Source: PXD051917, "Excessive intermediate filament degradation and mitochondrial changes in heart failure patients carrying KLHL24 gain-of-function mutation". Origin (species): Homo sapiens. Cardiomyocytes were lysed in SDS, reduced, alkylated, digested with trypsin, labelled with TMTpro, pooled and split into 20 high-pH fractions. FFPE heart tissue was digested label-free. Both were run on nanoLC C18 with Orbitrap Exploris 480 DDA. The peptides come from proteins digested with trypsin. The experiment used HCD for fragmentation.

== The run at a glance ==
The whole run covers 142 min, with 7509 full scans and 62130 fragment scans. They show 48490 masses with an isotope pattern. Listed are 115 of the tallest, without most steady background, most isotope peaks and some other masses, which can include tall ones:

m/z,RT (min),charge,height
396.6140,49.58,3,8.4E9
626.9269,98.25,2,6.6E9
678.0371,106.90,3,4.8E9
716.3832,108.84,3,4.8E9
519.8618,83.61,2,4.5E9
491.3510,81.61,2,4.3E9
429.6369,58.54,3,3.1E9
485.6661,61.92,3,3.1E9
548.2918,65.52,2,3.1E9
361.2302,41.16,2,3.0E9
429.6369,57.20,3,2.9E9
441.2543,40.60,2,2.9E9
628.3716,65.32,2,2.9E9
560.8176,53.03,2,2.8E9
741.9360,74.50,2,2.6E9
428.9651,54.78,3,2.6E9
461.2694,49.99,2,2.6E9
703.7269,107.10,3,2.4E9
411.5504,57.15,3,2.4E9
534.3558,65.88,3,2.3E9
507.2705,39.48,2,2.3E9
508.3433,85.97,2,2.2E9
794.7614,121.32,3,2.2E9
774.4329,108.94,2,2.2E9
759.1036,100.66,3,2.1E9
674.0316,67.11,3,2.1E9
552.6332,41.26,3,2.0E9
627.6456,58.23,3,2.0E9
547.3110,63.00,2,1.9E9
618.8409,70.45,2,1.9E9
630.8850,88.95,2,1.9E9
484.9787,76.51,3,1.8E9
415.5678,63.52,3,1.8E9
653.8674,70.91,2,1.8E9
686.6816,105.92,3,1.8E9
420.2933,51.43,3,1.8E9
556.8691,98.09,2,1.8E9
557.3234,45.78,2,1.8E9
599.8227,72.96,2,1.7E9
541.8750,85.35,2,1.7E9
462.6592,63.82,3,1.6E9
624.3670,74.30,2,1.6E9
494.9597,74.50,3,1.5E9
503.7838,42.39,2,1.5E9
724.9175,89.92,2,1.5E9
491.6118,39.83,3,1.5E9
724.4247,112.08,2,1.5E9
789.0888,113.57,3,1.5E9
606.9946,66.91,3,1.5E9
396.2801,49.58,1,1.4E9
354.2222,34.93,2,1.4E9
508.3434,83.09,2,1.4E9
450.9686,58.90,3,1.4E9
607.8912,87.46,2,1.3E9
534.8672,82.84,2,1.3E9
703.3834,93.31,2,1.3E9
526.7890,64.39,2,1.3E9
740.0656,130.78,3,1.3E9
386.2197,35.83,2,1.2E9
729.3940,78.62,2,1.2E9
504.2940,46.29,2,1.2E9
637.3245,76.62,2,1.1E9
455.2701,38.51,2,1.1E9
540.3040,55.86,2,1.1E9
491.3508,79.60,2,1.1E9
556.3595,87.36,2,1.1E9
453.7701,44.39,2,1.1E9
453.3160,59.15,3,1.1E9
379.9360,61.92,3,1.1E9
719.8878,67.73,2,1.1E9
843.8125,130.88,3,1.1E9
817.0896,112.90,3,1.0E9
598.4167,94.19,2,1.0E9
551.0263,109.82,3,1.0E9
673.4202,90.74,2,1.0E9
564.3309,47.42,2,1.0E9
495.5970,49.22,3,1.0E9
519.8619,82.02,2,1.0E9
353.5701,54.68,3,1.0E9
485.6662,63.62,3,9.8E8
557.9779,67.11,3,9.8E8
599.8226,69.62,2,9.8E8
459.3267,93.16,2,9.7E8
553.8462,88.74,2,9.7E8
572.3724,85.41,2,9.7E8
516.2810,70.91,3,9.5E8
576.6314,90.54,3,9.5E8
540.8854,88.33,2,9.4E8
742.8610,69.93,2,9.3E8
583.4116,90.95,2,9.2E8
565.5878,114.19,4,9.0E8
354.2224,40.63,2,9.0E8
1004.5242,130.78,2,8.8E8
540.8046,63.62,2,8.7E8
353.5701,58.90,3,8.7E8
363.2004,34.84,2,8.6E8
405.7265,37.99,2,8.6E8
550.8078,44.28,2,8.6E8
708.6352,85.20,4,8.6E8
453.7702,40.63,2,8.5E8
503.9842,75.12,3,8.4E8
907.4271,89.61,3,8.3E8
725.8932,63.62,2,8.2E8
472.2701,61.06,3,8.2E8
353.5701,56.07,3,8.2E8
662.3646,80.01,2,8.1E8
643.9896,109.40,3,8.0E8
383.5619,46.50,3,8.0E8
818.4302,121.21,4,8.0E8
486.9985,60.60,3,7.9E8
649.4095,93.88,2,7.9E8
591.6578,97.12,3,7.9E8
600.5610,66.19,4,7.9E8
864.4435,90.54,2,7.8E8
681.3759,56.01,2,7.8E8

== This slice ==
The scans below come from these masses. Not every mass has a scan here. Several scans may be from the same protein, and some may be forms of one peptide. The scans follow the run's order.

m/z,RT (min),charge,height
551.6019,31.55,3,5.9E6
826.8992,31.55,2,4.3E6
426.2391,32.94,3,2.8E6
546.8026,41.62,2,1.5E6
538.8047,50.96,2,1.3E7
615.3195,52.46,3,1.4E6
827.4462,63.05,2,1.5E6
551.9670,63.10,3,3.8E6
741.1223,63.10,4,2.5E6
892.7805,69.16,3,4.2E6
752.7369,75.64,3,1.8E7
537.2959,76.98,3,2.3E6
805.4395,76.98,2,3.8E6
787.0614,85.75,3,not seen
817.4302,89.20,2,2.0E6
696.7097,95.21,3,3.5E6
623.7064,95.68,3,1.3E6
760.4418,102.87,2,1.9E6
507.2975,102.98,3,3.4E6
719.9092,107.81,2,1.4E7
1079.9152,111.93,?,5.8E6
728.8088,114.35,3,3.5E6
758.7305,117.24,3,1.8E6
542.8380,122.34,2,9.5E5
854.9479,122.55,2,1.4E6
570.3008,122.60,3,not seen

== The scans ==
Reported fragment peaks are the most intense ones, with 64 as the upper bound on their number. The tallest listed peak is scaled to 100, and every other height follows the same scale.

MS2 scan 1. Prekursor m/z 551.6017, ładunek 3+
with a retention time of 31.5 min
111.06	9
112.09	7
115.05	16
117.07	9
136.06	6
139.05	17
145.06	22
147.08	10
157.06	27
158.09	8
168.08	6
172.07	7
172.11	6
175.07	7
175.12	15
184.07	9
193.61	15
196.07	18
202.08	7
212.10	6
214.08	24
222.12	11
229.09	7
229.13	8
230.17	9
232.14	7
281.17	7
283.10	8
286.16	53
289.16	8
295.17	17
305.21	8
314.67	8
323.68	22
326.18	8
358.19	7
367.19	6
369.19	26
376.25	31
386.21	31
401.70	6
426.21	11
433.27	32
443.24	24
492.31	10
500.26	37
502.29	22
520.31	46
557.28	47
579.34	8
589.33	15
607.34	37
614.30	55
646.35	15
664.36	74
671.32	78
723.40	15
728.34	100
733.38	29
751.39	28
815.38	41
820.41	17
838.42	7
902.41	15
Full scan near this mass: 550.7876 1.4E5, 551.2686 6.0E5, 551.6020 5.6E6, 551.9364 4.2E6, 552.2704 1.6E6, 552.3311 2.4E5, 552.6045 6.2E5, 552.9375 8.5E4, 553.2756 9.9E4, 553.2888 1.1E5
Rank 1: [+304.2071]-AGSSGSSSGGGGGGPGGR (99%)
Peak identities: y1 (175.12), y2 (232.14), y3 (289.16), y4 (386.21), y4 2+ (193.61), y5 (443.24), y5 2+ (222.12), y6 (500.26), y7 (557.28), y8 (614.30), y9 (671.32), y10 (728.34), y11 (815.38), y12 (902.41), b1 (376.25), b2 (433.27), b3 (520.31), b4 (607.34), b5 (664.36), b6 (751.39), b7 (838.42), y1-NH3 (158.09), y4-NH3 (369.19), y5-NH3 (426.21), b3-H2O (502.29), b4-H2O (589.33), b5-H2O (646.35), b6-H2O (733.38), b7-H2O (820.41), a3 (492.31), a4 (579.34), a6 (723.40), internal GG (115.05), internal GS-CO (117.07), internal GS (145.06), internal SS-CO (147.08), internal SS-H2O (157.06), internal GGG (172.07), internal SS (175.07), internal SGG-H2O (184.07), internal SGG (202.08), internal GGP (212.10), internal GGGG (229.09), immonium R-NH3 (112.09), cleaved tag (305.21)

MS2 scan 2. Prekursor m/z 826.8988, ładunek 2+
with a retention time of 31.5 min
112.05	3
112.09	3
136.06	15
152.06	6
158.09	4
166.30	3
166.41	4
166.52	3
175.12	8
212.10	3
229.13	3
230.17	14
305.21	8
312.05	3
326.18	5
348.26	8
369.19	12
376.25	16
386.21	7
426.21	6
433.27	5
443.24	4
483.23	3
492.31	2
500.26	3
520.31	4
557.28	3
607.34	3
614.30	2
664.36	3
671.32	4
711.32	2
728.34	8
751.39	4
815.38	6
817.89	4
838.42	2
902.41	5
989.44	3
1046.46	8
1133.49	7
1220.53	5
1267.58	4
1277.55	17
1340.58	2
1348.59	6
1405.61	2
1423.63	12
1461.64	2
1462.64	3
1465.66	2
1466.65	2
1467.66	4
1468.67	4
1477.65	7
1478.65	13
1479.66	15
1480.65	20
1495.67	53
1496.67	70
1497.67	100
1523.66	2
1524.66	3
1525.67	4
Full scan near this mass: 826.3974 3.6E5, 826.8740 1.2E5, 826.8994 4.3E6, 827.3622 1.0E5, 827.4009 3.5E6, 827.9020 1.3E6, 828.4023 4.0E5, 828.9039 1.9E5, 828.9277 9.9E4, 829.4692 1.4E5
Same neutral mass as scan 1, at another charge and at about the same time. Recurring here: that scan's y5, y6, y7, y8, y9, y10, y11 and y12.
Rank 1: [+304.2071]-AGSSGSSSGGGGGGPGGR (99%)
Peak identities: y1 (175.12), y4 (386.21), y5 (443.24), y6 (500.26), y7 (557.28), y8 (614.30), y9 (671.32), y10 (728.34), y11 (815.38), y12 (902.41), y13 (989.44), y14 (1046.46), y15 (1133.49), y16 (1220.53), y17 (1277.55), b1 (376.25), b2 (433.27), b3 (520.31), b4 (607.34), b5 (664.36), b6 (751.39), b7 (838.42), b14 (1267.58), y1-NH3 (158.09), y4-NH3 (369.19), y5-NH3 (426.21), y6-NH3 (483.23), y10-NH3 (711.32), a1 (348.26), a3 (492.31), p-H2O 2+ (817.89), internal GGP (212.10), immonium R-NH3 (112.09), cleaved tag (305.21)

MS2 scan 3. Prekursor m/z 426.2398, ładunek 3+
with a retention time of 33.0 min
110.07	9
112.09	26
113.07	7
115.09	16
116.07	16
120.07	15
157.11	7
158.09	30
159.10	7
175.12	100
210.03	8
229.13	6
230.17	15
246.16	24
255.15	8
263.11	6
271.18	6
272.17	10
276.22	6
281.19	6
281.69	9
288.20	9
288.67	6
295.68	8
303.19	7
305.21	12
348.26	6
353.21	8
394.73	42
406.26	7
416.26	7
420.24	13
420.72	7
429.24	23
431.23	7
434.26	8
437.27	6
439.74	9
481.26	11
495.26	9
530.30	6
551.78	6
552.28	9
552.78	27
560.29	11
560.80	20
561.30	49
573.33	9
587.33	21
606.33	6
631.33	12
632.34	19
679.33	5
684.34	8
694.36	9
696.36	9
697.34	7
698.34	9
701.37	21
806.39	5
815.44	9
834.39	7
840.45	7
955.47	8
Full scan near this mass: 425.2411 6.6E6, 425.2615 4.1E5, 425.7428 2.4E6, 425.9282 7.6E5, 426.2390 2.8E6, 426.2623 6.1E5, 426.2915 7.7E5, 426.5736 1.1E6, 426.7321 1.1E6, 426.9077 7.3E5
Rank 1: [+304.2071]-DRNGNQLR (99%)
Peak identities: y1 (175.12), y2 (288.20), y3 (416.26), y4 (530.30), y5 (587.33), y6 (701.37), y7 2+ (429.24), b1 (420.24), b2 2+ (288.67), b5 2+ (431.23), b6 2+ (495.26), y1-H2O (157.11), y1-NH3 (158.09), y2-NH3 (271.18), y6-NH3 (684.34), y7-NH3 (840.45), y7-NH3 2+ (420.72), immonium R-NH3 (112.09), cleaved tag (305.21)

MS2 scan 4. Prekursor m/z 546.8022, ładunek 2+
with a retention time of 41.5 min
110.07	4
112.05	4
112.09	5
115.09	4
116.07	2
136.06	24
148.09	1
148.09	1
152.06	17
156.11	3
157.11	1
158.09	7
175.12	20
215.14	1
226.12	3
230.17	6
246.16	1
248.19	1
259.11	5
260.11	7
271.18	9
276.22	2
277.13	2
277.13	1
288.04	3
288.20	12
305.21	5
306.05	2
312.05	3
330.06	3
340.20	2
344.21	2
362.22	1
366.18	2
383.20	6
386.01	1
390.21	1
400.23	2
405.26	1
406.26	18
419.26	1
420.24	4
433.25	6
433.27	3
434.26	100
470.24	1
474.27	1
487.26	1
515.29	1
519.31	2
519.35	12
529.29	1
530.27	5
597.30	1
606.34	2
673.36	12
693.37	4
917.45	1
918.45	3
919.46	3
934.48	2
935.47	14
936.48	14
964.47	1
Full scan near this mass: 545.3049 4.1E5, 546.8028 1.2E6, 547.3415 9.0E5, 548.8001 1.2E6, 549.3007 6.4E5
Rank 1: [+304.2071]-DVSSPQR (95%)
Peak identities: y1 (175.12), y3 (400.23), y4 (487.26), y6 (673.36), b1 (420.24), b2 (519.31), b3 (606.34), b4 (693.37), y1-H2O (157.11), y1-NH3 (158.09), y3-NH3 (383.20), y4-NH3 (470.24), immonium R-NH3 (112.09), cleaved tag (305.21)

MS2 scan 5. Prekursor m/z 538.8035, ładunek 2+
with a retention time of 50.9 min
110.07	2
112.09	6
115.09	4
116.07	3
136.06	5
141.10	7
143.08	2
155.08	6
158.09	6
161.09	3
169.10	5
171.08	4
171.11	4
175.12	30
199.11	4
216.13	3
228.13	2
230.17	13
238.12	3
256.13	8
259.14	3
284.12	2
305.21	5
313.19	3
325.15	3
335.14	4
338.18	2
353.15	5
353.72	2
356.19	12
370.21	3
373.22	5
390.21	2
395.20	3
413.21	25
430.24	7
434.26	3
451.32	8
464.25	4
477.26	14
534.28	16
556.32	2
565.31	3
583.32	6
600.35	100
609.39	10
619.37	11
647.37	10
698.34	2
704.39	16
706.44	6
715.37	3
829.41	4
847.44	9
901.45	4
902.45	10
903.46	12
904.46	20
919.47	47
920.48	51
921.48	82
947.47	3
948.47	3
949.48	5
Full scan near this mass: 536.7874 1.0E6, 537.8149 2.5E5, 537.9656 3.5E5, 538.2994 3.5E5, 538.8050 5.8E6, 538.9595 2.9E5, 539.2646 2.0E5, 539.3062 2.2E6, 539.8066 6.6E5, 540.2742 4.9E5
Rank 1: [+304.2071]-GDGIGPTR (99%)
Peak identities: y1 (175.12), y3 (373.22), y4 (430.24), y6 (600.35), y7 (715.37), b2 (477.26), b3 (534.28), b4 (647.37), b5 (704.39), y1-NH3 (158.09), y2-NH3 (259.14), y3-NH3 (356.19), y4-NH3 (413.21), y6-NH3 (583.32), y7-NH3 (698.34), a4 (619.37), internal GIG (228.13), internal GPT-H2O (238.12), internal GPT (256.13), immonium R-NH3 (112.09), cleaved tag (305.21)

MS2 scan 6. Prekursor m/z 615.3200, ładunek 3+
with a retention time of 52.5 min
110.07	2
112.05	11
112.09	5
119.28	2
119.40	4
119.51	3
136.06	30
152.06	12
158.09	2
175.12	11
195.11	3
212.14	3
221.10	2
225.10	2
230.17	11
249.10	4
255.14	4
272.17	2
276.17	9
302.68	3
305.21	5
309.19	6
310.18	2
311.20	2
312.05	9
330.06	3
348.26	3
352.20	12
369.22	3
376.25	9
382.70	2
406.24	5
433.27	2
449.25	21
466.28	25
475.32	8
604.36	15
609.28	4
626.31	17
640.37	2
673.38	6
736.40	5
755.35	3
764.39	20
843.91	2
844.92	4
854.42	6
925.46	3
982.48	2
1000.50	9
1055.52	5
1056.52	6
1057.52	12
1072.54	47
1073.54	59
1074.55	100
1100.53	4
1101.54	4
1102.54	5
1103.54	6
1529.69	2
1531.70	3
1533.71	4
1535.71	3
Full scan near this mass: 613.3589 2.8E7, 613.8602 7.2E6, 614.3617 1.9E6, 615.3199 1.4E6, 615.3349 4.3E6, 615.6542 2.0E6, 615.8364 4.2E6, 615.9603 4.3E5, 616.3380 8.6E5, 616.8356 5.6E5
Rank 1: [+304.2071]-QAADEDDK[+304.2071]GMR (60%)
Peak identities: y1 (175.12), b1 (433.27), y1-NH3 (158.09), y8-H2O 2+ (626.31), immonium R-NH3 (112.09), cleaved tag (305.21)
Further peaks fit a co-eluting peptide: [+304.2071]-AVEC[+57.0215]PPPR [z=2] - y2 (272.17), y3 (369.22), y4 (466.28), b2 (475.32), b3 (604.36), y6 (755.35), b4 (764.39), y7 (854.42)

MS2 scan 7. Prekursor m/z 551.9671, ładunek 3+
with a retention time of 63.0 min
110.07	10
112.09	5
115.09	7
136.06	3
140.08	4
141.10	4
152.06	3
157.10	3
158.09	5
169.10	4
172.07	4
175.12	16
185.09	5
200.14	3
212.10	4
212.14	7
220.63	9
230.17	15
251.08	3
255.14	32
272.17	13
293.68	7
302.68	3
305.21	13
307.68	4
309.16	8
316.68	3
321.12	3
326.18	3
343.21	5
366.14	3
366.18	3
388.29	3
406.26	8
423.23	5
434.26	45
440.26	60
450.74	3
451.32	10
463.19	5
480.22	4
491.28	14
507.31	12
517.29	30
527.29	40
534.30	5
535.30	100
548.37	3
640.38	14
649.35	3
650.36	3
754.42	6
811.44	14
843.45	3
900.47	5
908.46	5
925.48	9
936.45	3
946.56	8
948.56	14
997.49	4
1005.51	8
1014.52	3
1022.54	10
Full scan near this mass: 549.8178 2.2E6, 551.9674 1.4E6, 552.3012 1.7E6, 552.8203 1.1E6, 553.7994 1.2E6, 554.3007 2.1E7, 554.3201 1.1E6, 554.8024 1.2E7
Rank 1: [+304.2071]-ETPPNGNLSPAPR (99%)
Peak identities: y1 (175.12), y2 (272.17), y3 (343.21), y4 (440.26), y4 2+ (220.63), y5 (527.29), y6 (640.38), y7 (754.42), y8 (811.44), y9 (925.48), y10 (1022.54), b1 (434.26), b2 (535.30), b5 (843.45), b6 (900.47), b7 (1014.52), y1-NH3 (158.09), y2-NH3 (255.14), y3-NH3 (326.18), y4-NH3 (423.23), y9-NH3 (908.46), y10-NH3 (1005.51), b2-H2O (517.29), b7-NH3 (997.49), a1 (406.26), a2 (507.31), internal PA-CO (141.10), internal SP-CO (157.10), internal PA (169.10), internal NG (172.07), internal SP (185.09), internal PN (212.10), internal PPN (309.16), internal PPNG (366.18), internal PPNGN (480.22), immonium R-NH3 (112.09), cleaved tag (305.21)

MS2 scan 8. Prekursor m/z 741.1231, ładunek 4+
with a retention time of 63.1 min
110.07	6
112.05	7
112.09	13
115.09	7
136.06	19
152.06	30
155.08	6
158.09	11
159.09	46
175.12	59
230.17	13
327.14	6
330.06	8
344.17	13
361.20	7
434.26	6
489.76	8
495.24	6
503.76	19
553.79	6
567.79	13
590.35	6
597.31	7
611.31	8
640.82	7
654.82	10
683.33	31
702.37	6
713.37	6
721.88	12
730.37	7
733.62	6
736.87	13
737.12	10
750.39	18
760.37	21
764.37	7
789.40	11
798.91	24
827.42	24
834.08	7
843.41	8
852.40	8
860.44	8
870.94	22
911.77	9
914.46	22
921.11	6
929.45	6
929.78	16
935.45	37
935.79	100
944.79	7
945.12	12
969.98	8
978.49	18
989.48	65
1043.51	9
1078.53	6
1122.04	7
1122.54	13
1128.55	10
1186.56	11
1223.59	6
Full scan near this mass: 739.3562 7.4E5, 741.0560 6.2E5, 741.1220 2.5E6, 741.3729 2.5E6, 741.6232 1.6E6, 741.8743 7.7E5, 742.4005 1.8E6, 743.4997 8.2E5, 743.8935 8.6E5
Rank 1: [+304.2071]-ERESAEQSSGPGPSLRPQNSTTWR (99%)
Peak identities: y1 (175.12), y2 (361.20), y6 (764.37), y8 (989.48), y8 2+ (495.24), y12 2+ (721.88), y13 2+ (750.39), y14 2+ (798.91), y15 2+ (827.42), y16 2+ (870.94), y17 2+ (914.46), y18 2+ (978.49), y20 2+ (1078.53), y21 2+ (1122.04), y22 2+ (1186.56), y23 3+ (843.41), b1 (434.26), b6 2+ (503.76), b7 2+ (567.79), b8 2+ (611.31), b9 2+ (654.82), b10 2+ (683.33), b12 2+ (760.37), b14 2+ (852.40), b21 3+ (834.08), y1-NH3 (158.09), y2-NH3 (344.17), y9-NH3 (1128.55), y12-NH3 2+ (713.37), y18-NH3 2+ (969.98), b3-NH3 (702.37), b4-NH3 (789.40), b5-NH3 (860.44), p-NH3 4+ (736.87), internal GP (155.08), immonium R-NH3 (112.09), immonium W (159.09), p-NH3 4+ 13C (737.12), y21 2+ 13C (1122.54)

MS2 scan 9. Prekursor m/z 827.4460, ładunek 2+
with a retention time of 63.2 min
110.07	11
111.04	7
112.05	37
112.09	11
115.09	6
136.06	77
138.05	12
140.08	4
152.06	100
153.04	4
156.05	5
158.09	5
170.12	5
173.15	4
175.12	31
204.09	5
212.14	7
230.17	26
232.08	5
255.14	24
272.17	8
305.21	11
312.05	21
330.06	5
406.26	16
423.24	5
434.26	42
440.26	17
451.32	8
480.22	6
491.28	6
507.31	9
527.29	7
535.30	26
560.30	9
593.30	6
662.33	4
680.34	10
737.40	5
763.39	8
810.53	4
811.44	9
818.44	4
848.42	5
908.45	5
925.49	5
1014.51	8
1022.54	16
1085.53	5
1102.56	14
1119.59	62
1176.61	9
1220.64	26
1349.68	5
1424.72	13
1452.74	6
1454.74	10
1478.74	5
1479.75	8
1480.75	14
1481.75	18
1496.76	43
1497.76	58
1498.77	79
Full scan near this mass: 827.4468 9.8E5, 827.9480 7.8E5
The same neutral mass as scan 7, in a different charge state and at about the same time. The peaks in common include that scan's b7, y1, y2, y4, y5, y8, y9 and y10.
Rank 1: [+304.2071]-ETPPNGNLSPAPR (99%)
Peak identities: y1 (175.12), y2 (272.17), y4 (440.26), y5 (527.29), y8 (811.44), y9 (925.49), y10 (1022.54), y11 (1119.59), y11 2+ (560.30), y12 (1220.64), b1 (434.26), b2 (535.30), b7 (1014.51), y1-NH3 (158.09), y2-NH3 (255.14), y4-NH3 (423.24), y7-NH3 (737.40), y9-NH3 (908.45), y11-NH3 (1102.56), a1 (406.26), a2 (507.31), p-H2O 2+ (818.44), internal PPNGN (480.22), internal PPNGNL (593.30), immonium R-NH3 (112.09), cleaved tag (305.21)

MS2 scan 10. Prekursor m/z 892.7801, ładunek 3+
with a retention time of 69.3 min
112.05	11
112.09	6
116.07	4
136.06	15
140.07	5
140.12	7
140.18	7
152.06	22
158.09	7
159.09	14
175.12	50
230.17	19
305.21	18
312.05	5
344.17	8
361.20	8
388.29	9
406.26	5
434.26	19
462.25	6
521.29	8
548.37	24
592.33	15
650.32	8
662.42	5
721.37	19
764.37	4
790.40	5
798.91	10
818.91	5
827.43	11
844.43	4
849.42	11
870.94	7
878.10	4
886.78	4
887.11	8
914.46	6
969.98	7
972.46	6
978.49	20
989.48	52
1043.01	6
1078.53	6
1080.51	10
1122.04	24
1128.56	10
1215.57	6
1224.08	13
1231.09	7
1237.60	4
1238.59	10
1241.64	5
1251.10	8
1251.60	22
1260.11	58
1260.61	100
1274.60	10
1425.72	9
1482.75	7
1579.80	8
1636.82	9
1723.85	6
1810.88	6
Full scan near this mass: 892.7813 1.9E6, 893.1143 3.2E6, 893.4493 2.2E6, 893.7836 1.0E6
Relative to scan 8, the neutral mass is about 285.14 Da lighter. The peaks in common include that scan's y8, y14 2+, y15 2+, y16 2+, y17 2+, y18 2+, y20 2+ and y21 2+.
Rank 1: [+304.2071]-ESAEQSSGPGPSLRPQNSTTWR (99%)
Peak identities: y1 (175.12), y2 (361.20), y3 (462.25), y5 (650.32), y6 (764.37), y8 (989.48), y14 2+ (798.91), y15 2+ (827.43), y16 2+ (870.94), y17 2+ (914.46), y18 2+ (978.49), y19 2+ (1043.01), y20 2+ (1078.53), y21 2+ (1122.04), b1 (434.26), b2 (521.29), b3 (592.33), b4 (721.37), b5 (849.42), b8 (1080.51), b14 2+ (844.43), y1-NH3 (158.09), y2-NH3 (344.17), y8-NH3 (972.46), y9-NH3 (1128.56), y10-NH3 (1241.64), y12-NH3 (1425.72), y13-NH3 (1482.75), y14-NH3 (1579.80), y14-NH3 2+ (790.40), y15-NH3 (1636.82), y15-NH3 2+ (818.91), y16-NH3 (1723.85), y17-NH3 (1810.88), y18-NH3 2+ (969.98), a1 (406.26), p-H2O 3+ (886.78), p-NH3 3+ (887.11), immonium R-NH3 (112.09), immonium W (159.09), cleaved tag (305.21)

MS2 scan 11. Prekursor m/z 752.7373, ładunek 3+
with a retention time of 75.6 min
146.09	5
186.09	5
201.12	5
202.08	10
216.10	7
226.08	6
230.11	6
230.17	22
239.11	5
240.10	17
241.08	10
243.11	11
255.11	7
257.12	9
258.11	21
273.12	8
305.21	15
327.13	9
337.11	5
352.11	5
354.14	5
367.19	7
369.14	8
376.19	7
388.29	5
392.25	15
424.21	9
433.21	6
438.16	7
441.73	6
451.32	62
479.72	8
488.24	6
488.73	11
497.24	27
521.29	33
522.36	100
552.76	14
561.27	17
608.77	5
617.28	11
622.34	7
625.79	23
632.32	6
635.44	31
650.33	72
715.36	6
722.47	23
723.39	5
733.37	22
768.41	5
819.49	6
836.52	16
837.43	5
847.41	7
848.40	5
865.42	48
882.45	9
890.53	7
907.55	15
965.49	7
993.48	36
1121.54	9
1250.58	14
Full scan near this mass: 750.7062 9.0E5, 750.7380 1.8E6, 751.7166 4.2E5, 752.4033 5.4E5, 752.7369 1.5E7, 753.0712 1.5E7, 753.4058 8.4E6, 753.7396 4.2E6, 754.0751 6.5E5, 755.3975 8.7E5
Rank 1: [+304.2071]-SEETNQQEVANSLAK[+304.2071] (99%)
Peak identities: y1 (451.32), y2 (522.36), y3 (635.44), y4 (722.47), y5 (836.52), y6 (907.55), b1 (392.25), b2 (521.29), b3 (650.33), b5 (865.42), b6 (993.48), b7 (1121.54), b8 (1250.58), y5-NH3 (819.49), y6-NH3 (890.53), b3-H2O (632.32), b4-H2O (733.37), b5-H2O (847.41), b5-NH3 (848.40), a3 (622.34), a5 (837.43), a6 (965.49), internal AN (186.09), internal SL (201.12), internal NS (202.08), internal TN (216.10), internal QE-CO (230.11), internal QE-H2O (240.10), internal NQ (243.11), internal ANS-H2O (255.11), internal QQ (257.12), internal QE (258.11), internal ANS (273.12), cleaved tag (305.21)

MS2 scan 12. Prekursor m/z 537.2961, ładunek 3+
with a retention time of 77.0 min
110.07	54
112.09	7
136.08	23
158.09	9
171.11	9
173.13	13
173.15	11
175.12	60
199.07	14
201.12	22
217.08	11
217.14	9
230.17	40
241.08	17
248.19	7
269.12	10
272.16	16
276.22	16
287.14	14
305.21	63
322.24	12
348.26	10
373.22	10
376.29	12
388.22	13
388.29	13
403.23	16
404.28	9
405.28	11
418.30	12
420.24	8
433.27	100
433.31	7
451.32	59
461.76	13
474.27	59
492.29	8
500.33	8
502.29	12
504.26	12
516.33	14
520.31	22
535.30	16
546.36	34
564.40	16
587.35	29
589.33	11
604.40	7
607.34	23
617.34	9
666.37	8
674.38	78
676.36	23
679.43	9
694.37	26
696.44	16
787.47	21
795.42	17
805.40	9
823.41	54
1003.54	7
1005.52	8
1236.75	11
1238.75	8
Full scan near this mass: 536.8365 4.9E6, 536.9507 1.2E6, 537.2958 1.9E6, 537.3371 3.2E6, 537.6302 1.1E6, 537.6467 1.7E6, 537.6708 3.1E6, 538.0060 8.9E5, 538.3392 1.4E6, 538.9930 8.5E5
Rank 1: [+304.2071]-QSSSEISLAVER (99%)
Peak identities: y1 (175.12), y3 (403.23), y4 (474.27), y5 (587.35), y6 (674.38), y7 (787.47), y9 (1003.54), b1 (433.27), b2 (520.31), b3 (607.34), b4 (694.37), b5 (823.41), y1-NH3 (158.09), y2-NH3 (287.14), b2-H2O (502.29), b3-H2O (589.33), b4-H2O (676.36), b5-H2O (805.40), b7-H2O (1005.52), a1 (405.28), a4 (666.37), a5 (795.42), internal AV (171.11), internal IS-CO (173.13), internal SE-H2O (199.07), internal IS (201.12), internal SE (217.08), internal SLA (272.16), immonium R-NH3 (112.09), cleaved tag (305.21)

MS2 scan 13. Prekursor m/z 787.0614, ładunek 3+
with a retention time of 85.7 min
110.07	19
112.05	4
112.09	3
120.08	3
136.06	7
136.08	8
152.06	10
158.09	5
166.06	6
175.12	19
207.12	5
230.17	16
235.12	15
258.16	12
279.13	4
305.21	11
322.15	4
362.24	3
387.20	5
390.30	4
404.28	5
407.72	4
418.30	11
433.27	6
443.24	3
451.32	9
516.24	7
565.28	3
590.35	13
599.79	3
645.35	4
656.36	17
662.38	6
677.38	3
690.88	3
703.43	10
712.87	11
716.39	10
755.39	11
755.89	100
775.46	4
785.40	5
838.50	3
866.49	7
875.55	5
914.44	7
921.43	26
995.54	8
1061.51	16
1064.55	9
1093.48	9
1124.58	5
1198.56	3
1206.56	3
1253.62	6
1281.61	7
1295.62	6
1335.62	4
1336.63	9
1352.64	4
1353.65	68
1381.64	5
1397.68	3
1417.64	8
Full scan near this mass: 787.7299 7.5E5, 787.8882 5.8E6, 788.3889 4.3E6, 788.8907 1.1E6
Rank 1: [+304.2071]-VNSGLSSDPHFEEPGPMVR (99%)
Peak identities: y1 (175.12), y6 (656.36), y7 (785.40), y8 (914.44), y9 (1061.51), y10 (1198.56), y10 2+ (599.79), y11 (1295.62), y17 2+ (921.43), b1 (404.28), b4 (662.38), b5 (775.46), b8 (1064.55), y1-NH3 (158.09), b4-NH3 (645.35), immonium H (110.07), immonium R-NH3 (112.09), immonium F (120.08), cleaved tag (305.21)
Further peaks fit a co-eluting peptide: [+304.2071]-LGDLYEEEM[+15.9949]R [z=2] - y2 (322.15), b3 (590.35), b4 (703.43), b5 (866.49), b6 (995.54), b7 (1124.58), b8 (1253.62)

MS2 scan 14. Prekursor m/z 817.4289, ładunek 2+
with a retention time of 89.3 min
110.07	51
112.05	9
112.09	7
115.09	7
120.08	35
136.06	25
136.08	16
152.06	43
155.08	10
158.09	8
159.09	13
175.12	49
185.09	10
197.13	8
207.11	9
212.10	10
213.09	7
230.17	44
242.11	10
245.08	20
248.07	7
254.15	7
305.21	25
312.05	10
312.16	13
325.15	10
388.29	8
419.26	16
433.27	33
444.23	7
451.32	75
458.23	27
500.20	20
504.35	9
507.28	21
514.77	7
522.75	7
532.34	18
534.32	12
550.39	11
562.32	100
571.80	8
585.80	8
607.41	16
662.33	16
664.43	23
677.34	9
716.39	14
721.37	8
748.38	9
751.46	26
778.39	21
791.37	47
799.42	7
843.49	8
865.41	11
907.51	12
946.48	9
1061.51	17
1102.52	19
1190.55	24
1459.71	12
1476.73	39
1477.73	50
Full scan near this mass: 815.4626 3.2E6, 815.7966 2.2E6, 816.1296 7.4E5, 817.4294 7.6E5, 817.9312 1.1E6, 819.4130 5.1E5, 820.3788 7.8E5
Rank 1: [+304.2071]-GGLPVDEATWER (90%)
Peak identities: y1 (175.12), y5 (662.33), y6 (791.37), y9 (1102.52), b2 (419.26), b3 (532.34), b6 (843.49), y1-NH3 (158.09), a3 (504.35), immonium R-NH3 (112.09), immonium W (159.09), cleaved tag (305.21)

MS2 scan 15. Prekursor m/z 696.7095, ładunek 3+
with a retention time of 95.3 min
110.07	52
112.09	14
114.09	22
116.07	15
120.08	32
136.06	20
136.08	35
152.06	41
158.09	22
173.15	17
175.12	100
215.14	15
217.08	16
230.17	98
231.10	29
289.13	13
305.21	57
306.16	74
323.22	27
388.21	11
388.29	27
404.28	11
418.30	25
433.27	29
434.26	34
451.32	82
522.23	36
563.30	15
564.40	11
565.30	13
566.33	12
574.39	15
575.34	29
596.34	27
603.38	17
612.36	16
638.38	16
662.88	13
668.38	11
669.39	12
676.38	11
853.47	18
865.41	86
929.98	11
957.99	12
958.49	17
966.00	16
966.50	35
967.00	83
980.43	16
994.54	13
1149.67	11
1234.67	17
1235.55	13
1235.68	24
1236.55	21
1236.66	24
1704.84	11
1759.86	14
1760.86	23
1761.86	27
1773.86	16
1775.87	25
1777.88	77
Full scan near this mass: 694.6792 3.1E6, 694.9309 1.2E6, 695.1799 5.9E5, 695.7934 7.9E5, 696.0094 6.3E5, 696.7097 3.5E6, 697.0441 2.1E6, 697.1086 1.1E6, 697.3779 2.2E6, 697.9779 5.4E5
Rank 1: [+304.2071]-EELK[+304.2071]DTLESEMR (99%)
Peak identities: y1 (175.12), y2 (306.16), y4 (522.23), y7 (865.41), y8 (980.43), b1 (434.26), b2 (563.30), b3 (676.38), b5 2+ (612.36), b6 2+ (662.88), y1-NH3 (158.09), y2-NH3 (289.13), immonium R-NH3 (112.09), cleaved tag (305.21)

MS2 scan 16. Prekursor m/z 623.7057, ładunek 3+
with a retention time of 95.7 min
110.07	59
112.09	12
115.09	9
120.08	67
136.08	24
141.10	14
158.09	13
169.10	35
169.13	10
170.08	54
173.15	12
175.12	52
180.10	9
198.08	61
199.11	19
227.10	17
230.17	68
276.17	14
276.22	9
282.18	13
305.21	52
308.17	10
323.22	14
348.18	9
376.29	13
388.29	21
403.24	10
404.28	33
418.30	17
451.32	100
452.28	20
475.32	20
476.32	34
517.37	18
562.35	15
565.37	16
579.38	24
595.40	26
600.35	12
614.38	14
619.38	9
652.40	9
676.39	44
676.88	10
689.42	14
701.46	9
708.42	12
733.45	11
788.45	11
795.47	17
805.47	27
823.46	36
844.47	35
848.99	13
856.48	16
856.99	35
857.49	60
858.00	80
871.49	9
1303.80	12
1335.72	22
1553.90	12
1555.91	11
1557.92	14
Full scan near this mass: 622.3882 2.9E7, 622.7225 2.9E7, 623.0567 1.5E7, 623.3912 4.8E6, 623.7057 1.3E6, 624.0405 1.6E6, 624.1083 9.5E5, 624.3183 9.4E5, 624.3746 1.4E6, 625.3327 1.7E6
Rank 1: [+304.2071]-VLPSPARPFPASLGR (90%)
Peak identities: y1 (175.12), y6 (600.35), y8 (844.47), y13 2+ (676.88), b1 (404.28), b2 (517.37), b4 (701.46), y1-NH3 (158.09), y13-NH3 (1335.72), a1 (376.29), immonium R-NH3 (112.09), immonium F (120.08), cleaved tag (305.21)

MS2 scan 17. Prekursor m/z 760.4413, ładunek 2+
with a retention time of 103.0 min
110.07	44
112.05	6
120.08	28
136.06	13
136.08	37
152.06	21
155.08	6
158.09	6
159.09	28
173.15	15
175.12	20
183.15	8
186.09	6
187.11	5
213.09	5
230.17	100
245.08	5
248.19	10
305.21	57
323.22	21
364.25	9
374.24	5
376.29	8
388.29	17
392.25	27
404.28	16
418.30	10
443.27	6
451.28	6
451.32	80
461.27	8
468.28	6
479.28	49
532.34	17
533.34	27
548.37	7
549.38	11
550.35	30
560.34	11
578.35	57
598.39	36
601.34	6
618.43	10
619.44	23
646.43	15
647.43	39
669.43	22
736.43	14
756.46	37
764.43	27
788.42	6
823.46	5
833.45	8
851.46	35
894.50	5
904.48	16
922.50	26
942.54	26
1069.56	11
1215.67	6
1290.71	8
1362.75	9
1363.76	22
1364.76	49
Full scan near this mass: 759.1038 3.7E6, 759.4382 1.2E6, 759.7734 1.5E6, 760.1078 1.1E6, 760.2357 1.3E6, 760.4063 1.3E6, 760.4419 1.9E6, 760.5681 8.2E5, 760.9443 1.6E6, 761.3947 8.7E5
Rank 1: [+304.2071]-SSVWSAFK[+304.2071] (99%)
Peak identities: y1 (451.32), y2 (598.39), y3 (669.43), y4 (756.46), y5 (942.54), b1 (392.25), b2 (479.28), b3 (578.35), b4 (764.43), b5 (851.46), b6 (922.50), b7 (1069.56), b2-H2O (461.27), b3-H2O (560.34), b5-H2O (833.45), b6-H2O (904.48), a1 (364.25), a2 (451.28), a3 (550.35), a4 (736.43), a5 (823.46), a6 (894.50), internal SV (187.11), immonium F (120.08), immonium W (159.09), cleaved tag (305.21)

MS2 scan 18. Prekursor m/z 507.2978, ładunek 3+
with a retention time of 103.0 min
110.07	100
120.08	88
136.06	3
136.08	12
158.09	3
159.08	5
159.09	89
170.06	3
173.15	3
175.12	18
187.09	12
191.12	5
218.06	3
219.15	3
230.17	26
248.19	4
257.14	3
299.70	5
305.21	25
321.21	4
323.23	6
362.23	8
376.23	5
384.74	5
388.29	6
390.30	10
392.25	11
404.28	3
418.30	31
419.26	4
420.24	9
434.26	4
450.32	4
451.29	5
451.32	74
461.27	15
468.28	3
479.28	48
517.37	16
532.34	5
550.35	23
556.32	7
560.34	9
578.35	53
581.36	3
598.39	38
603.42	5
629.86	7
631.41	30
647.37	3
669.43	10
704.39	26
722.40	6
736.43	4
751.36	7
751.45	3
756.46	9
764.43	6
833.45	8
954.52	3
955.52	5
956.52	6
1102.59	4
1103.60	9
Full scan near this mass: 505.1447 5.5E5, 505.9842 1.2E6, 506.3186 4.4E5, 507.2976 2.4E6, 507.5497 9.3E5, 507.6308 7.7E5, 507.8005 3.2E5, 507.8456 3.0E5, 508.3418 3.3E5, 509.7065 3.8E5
Same neutral mass as scan 17, at another charge and at about the same time. Recurring here: that scan's b1, b2, b3, b4, y1, y2, y3 and y4.
Rank 1: [+304.2071]-SSVWSAFK[+304.2071] (99%)
Peak identities: y1 (451.32), y2 (598.39), y2 2+ (299.70), y3 (669.43), y4 (756.46), b1 (392.25), b2 (479.28), b3 (578.35), b4 (764.43), y2-NH3 (581.36), b2-H2O (461.27), b3-H2O (560.34), b5-H2O (833.45), a2 (451.29), a3 (550.35), a4 (736.43), internal SA (159.08), immonium F (120.08), immonium W (159.09), cleaved tag (305.21)

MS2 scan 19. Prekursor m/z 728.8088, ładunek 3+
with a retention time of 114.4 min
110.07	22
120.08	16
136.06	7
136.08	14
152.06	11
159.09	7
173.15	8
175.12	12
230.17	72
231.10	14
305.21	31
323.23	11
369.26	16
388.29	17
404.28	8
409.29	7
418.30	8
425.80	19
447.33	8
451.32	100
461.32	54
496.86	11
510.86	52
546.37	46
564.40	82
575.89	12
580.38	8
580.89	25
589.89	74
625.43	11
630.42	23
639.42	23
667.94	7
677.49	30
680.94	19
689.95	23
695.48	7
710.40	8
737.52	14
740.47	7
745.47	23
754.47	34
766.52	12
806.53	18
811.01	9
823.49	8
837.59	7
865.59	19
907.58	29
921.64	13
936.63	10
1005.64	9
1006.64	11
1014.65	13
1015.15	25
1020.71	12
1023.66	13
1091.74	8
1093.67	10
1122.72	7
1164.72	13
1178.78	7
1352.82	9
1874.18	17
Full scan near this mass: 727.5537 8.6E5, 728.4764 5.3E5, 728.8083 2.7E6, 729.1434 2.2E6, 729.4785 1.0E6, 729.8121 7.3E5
Rank 1: [+304.2071]-K[+304.2071]LAVASVTEILK[+304.2071] (99%)
Peak identities: y1 (451.32), y2 (564.40), y3 (677.49), y4 (806.53), y5 (907.58), y6 (1006.64), y7 (1093.67), y8 (1164.72), b1 (737.52), b1 2+ (369.26), b2 2+ (425.80), b3 (921.64), b3 2+ (461.32), b4 (1020.71), b4 2+ (510.86), b5 (1091.74), b5 2+ (546.37), b6 (1178.78), b6 2+ (589.89), b7 2+ (639.42), b8 2+ (689.95), b9 2+ (754.47), b10 2+ (811.01), b6-H2O 2+ (580.89), b7-H2O 2+ (630.42), b8-H2O 2+ (680.94), b9-H2O 2+ (745.47), internal TE (231.10), cleaved tag (305.21)

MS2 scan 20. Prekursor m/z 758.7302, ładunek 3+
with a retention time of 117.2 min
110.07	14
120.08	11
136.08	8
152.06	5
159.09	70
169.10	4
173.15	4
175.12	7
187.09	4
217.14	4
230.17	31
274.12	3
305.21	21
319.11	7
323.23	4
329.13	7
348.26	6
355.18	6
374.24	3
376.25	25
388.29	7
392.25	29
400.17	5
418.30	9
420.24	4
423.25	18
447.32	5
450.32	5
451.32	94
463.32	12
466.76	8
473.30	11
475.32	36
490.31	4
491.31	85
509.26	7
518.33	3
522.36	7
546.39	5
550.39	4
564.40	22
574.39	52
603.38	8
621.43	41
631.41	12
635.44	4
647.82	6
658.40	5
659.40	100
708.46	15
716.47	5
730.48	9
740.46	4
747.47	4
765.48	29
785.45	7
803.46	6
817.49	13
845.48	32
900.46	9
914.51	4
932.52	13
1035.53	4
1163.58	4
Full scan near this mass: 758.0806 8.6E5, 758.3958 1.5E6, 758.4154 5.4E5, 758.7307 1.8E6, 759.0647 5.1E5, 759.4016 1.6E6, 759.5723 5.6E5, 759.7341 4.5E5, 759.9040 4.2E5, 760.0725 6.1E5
Rank 1: unidentified

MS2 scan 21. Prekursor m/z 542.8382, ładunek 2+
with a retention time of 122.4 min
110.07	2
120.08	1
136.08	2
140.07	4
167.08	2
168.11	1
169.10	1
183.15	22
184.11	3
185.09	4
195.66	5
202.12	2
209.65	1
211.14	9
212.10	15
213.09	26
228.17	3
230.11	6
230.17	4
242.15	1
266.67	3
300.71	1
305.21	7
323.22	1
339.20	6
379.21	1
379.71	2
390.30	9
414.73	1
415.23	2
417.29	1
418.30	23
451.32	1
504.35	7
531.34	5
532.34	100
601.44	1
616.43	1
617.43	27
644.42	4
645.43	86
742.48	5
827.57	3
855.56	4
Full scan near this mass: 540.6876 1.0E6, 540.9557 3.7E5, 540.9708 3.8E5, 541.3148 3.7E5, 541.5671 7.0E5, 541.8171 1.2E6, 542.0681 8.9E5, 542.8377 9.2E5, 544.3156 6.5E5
Rank 1: IQTPPPK[+304.2071] (90%)
Peak identities: y1 (451.32), y3 (645.43), y4 (742.48), b2 (242.15), y2-NH3 (531.34), cleaved tag (305.21)

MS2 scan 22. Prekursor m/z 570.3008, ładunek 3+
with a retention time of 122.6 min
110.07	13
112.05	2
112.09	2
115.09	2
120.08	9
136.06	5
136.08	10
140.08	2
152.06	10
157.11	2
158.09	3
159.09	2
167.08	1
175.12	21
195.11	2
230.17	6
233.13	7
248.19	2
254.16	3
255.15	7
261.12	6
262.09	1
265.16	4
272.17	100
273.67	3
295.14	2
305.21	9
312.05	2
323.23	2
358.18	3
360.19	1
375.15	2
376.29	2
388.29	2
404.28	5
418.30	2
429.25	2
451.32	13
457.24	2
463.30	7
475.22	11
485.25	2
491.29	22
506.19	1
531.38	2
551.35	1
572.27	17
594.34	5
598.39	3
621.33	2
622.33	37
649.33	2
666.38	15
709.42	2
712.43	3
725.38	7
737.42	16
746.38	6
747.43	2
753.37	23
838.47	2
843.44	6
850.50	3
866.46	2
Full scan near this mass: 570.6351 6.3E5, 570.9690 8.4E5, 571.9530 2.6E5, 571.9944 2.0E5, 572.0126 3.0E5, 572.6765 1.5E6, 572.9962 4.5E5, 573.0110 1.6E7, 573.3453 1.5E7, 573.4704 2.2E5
Rank 1: [+304.2071]-WMMIPPYVDPR (99%)
Peak identities: y1 (175.12), y2 (272.17), y5 (649.33), y6 (746.38), y7 (843.44), b1 (491.29), b2 (622.33), b3 (753.37), b4 (866.46), y1-H2O (157.11), y1-NH3 (158.09), y2-H2O (254.16), y2-NH3 (255.15), a1 (463.30), a2 (594.34), a3 (725.38), a4 (838.47), internal PP (195.11), internal PY-CO (233.13), internal PY (261.12), internal PPY (358.18), internal PYV (360.19), internal PPYV (457.24), internal PYVD (475.22), internal PPYVD (572.27), immonium R-NH3 (112.09), immonium Y (136.08), immonium W (159.09), cleaved tag (305.21)

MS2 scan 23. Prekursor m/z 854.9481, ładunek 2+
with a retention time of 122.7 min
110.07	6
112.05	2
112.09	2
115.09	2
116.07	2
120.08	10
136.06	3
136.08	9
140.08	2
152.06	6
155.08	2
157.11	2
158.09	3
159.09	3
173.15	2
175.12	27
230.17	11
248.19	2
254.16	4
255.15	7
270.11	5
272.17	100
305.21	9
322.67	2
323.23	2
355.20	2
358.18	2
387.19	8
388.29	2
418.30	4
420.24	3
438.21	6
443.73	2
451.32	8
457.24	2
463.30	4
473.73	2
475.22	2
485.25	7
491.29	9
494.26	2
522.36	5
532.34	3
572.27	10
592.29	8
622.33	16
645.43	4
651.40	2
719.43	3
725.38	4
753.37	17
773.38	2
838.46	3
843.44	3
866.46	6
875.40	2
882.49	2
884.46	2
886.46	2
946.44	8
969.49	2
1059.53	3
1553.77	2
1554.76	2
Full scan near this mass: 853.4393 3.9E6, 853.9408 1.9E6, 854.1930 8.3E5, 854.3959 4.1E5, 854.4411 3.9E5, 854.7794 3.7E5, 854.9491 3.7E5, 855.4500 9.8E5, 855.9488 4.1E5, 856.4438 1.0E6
The same neutral mass as scan 22, at another charge and at about the same time. The peaks in common include that scan's b1, b2, b3, b4, y1, y2 and y7.
Rank 1: [+304.2071]-WMMIPPYVDPR (99%)
Peak identities: y1 (175.12), y2 (272.17), y7 (843.44), b1 (491.29), b2 (622.33), b3 (753.37), b4 (866.46), y1-H2O (157.11), y1-NH3 (158.09), y2-H2O (254.16), y2-NH3 (255.15), a1 (463.30), a3 (725.38), a4 (838.46), internal PPY (358.18), internal PPYV (457.24), internal PYVD (475.22), internal PPYVD (572.27), immonium R-NH3 (112.09), immonium Y (136.08), immonium W (159.09), cleaved tag (305.21)

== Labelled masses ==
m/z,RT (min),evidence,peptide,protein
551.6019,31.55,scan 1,[+304.2071]-AGSSGSSSGGGGGGPGGR,PRRC2A
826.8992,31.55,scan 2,[+304.2071]-AGSSGSSSGGGGGGPGGR,PRRC2A
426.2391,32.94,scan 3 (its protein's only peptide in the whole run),[+304.2071]-DRNGNQLR,ARHGEF2 (rests on one peptide)
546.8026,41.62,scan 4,[+304.2071]-DVSSPQR,VASH1
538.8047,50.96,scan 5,[+304.2071]-GDGIGPTR,PRRC2A
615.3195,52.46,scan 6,[+304.2071]-QAADEDDK[+304.2071]GMR (uncertain),"PRRC2A, if the peptide is right"
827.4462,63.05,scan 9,[+304.2071]-ETPPNGNLSPAPR,PRRC2A
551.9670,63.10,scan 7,[+304.2071]-ETPPNGNLSPAPR,PRRC2A
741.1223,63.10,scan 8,[+304.2071]-ERESAEQSSGPGPSLRPQNSTTWR,PRRC2A
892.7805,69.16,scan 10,[+304.2071]-ESAEQSSGPGPSLRPQNSTTWR,PRRC2A
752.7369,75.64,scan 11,[+304.2071]-SEETNQQEVANSLAK[+304.2071],DNAJC13
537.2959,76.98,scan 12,[+304.2071]-QSSSEISLAVER,PRRC2A
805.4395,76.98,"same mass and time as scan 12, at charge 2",[+304.2071]-QSSSEISLAVER,PRRC2A
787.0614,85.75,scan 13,[+304.2071]-VNSGLSSDPHFEEPGPMVR,PRRC2A
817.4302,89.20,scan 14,[+304.2071]-GGLPVDEATWER,VASH1
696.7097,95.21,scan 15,[+304.2071]-EELK[+304.2071]DTLESEMR,DNAJC13
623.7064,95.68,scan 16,[+304.2071]-VLPSPARPFPASLGR,PRRC2A
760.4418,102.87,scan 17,[+304.2071]-SSVWSAFK[+304.2071],DNAJC13
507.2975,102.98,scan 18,[+304.2071]-SSVWSAFK[+304.2071],DNAJC13
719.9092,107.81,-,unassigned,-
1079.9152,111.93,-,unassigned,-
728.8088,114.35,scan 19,[+304.2071]-K[+304.2071]LAVASVTEILK[+304.2071],DNAJC13
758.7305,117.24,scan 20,unassigned,-
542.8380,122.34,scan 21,IQTPPPK[+304.2071],PRRC2A
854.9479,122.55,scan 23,[+304.2071]-WMMIPPYVDPR,PRRC2A
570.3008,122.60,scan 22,[+304.2071]-WMMIPPYVDPR,PRRC2A

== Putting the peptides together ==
- Scans 1, 2, 5, 7, 8, 9, 10, 12, 13, 16, 21, 22 and 23: 10 peptides of Protein PRRC2A (PRRC2A, P48634). These scans cover residues 185-208, 455-466, 620-627, 723-733, 876-882, 996-1008, 1405-1422, 1523-1541 and 2033-2047 of its 2157 residues. Scan 6 may belong here too.
- Scans 4 and 14: 2 peptides of Tubulinyl-Tyr carboxypeptidase 1 (VASH1, Q7L8A9). These scans cover residues 65-76 and 321-327 of its 365 residues.
- Scans 11, 15, 17, 18 and 19: 4 peptides of DnaJ homolog subfamily C member 13 (DNAJC13, O75165). These scans cover residues 782-793, 1566-1580, 1620-1631 and 2183-2190 of its 2243 residues.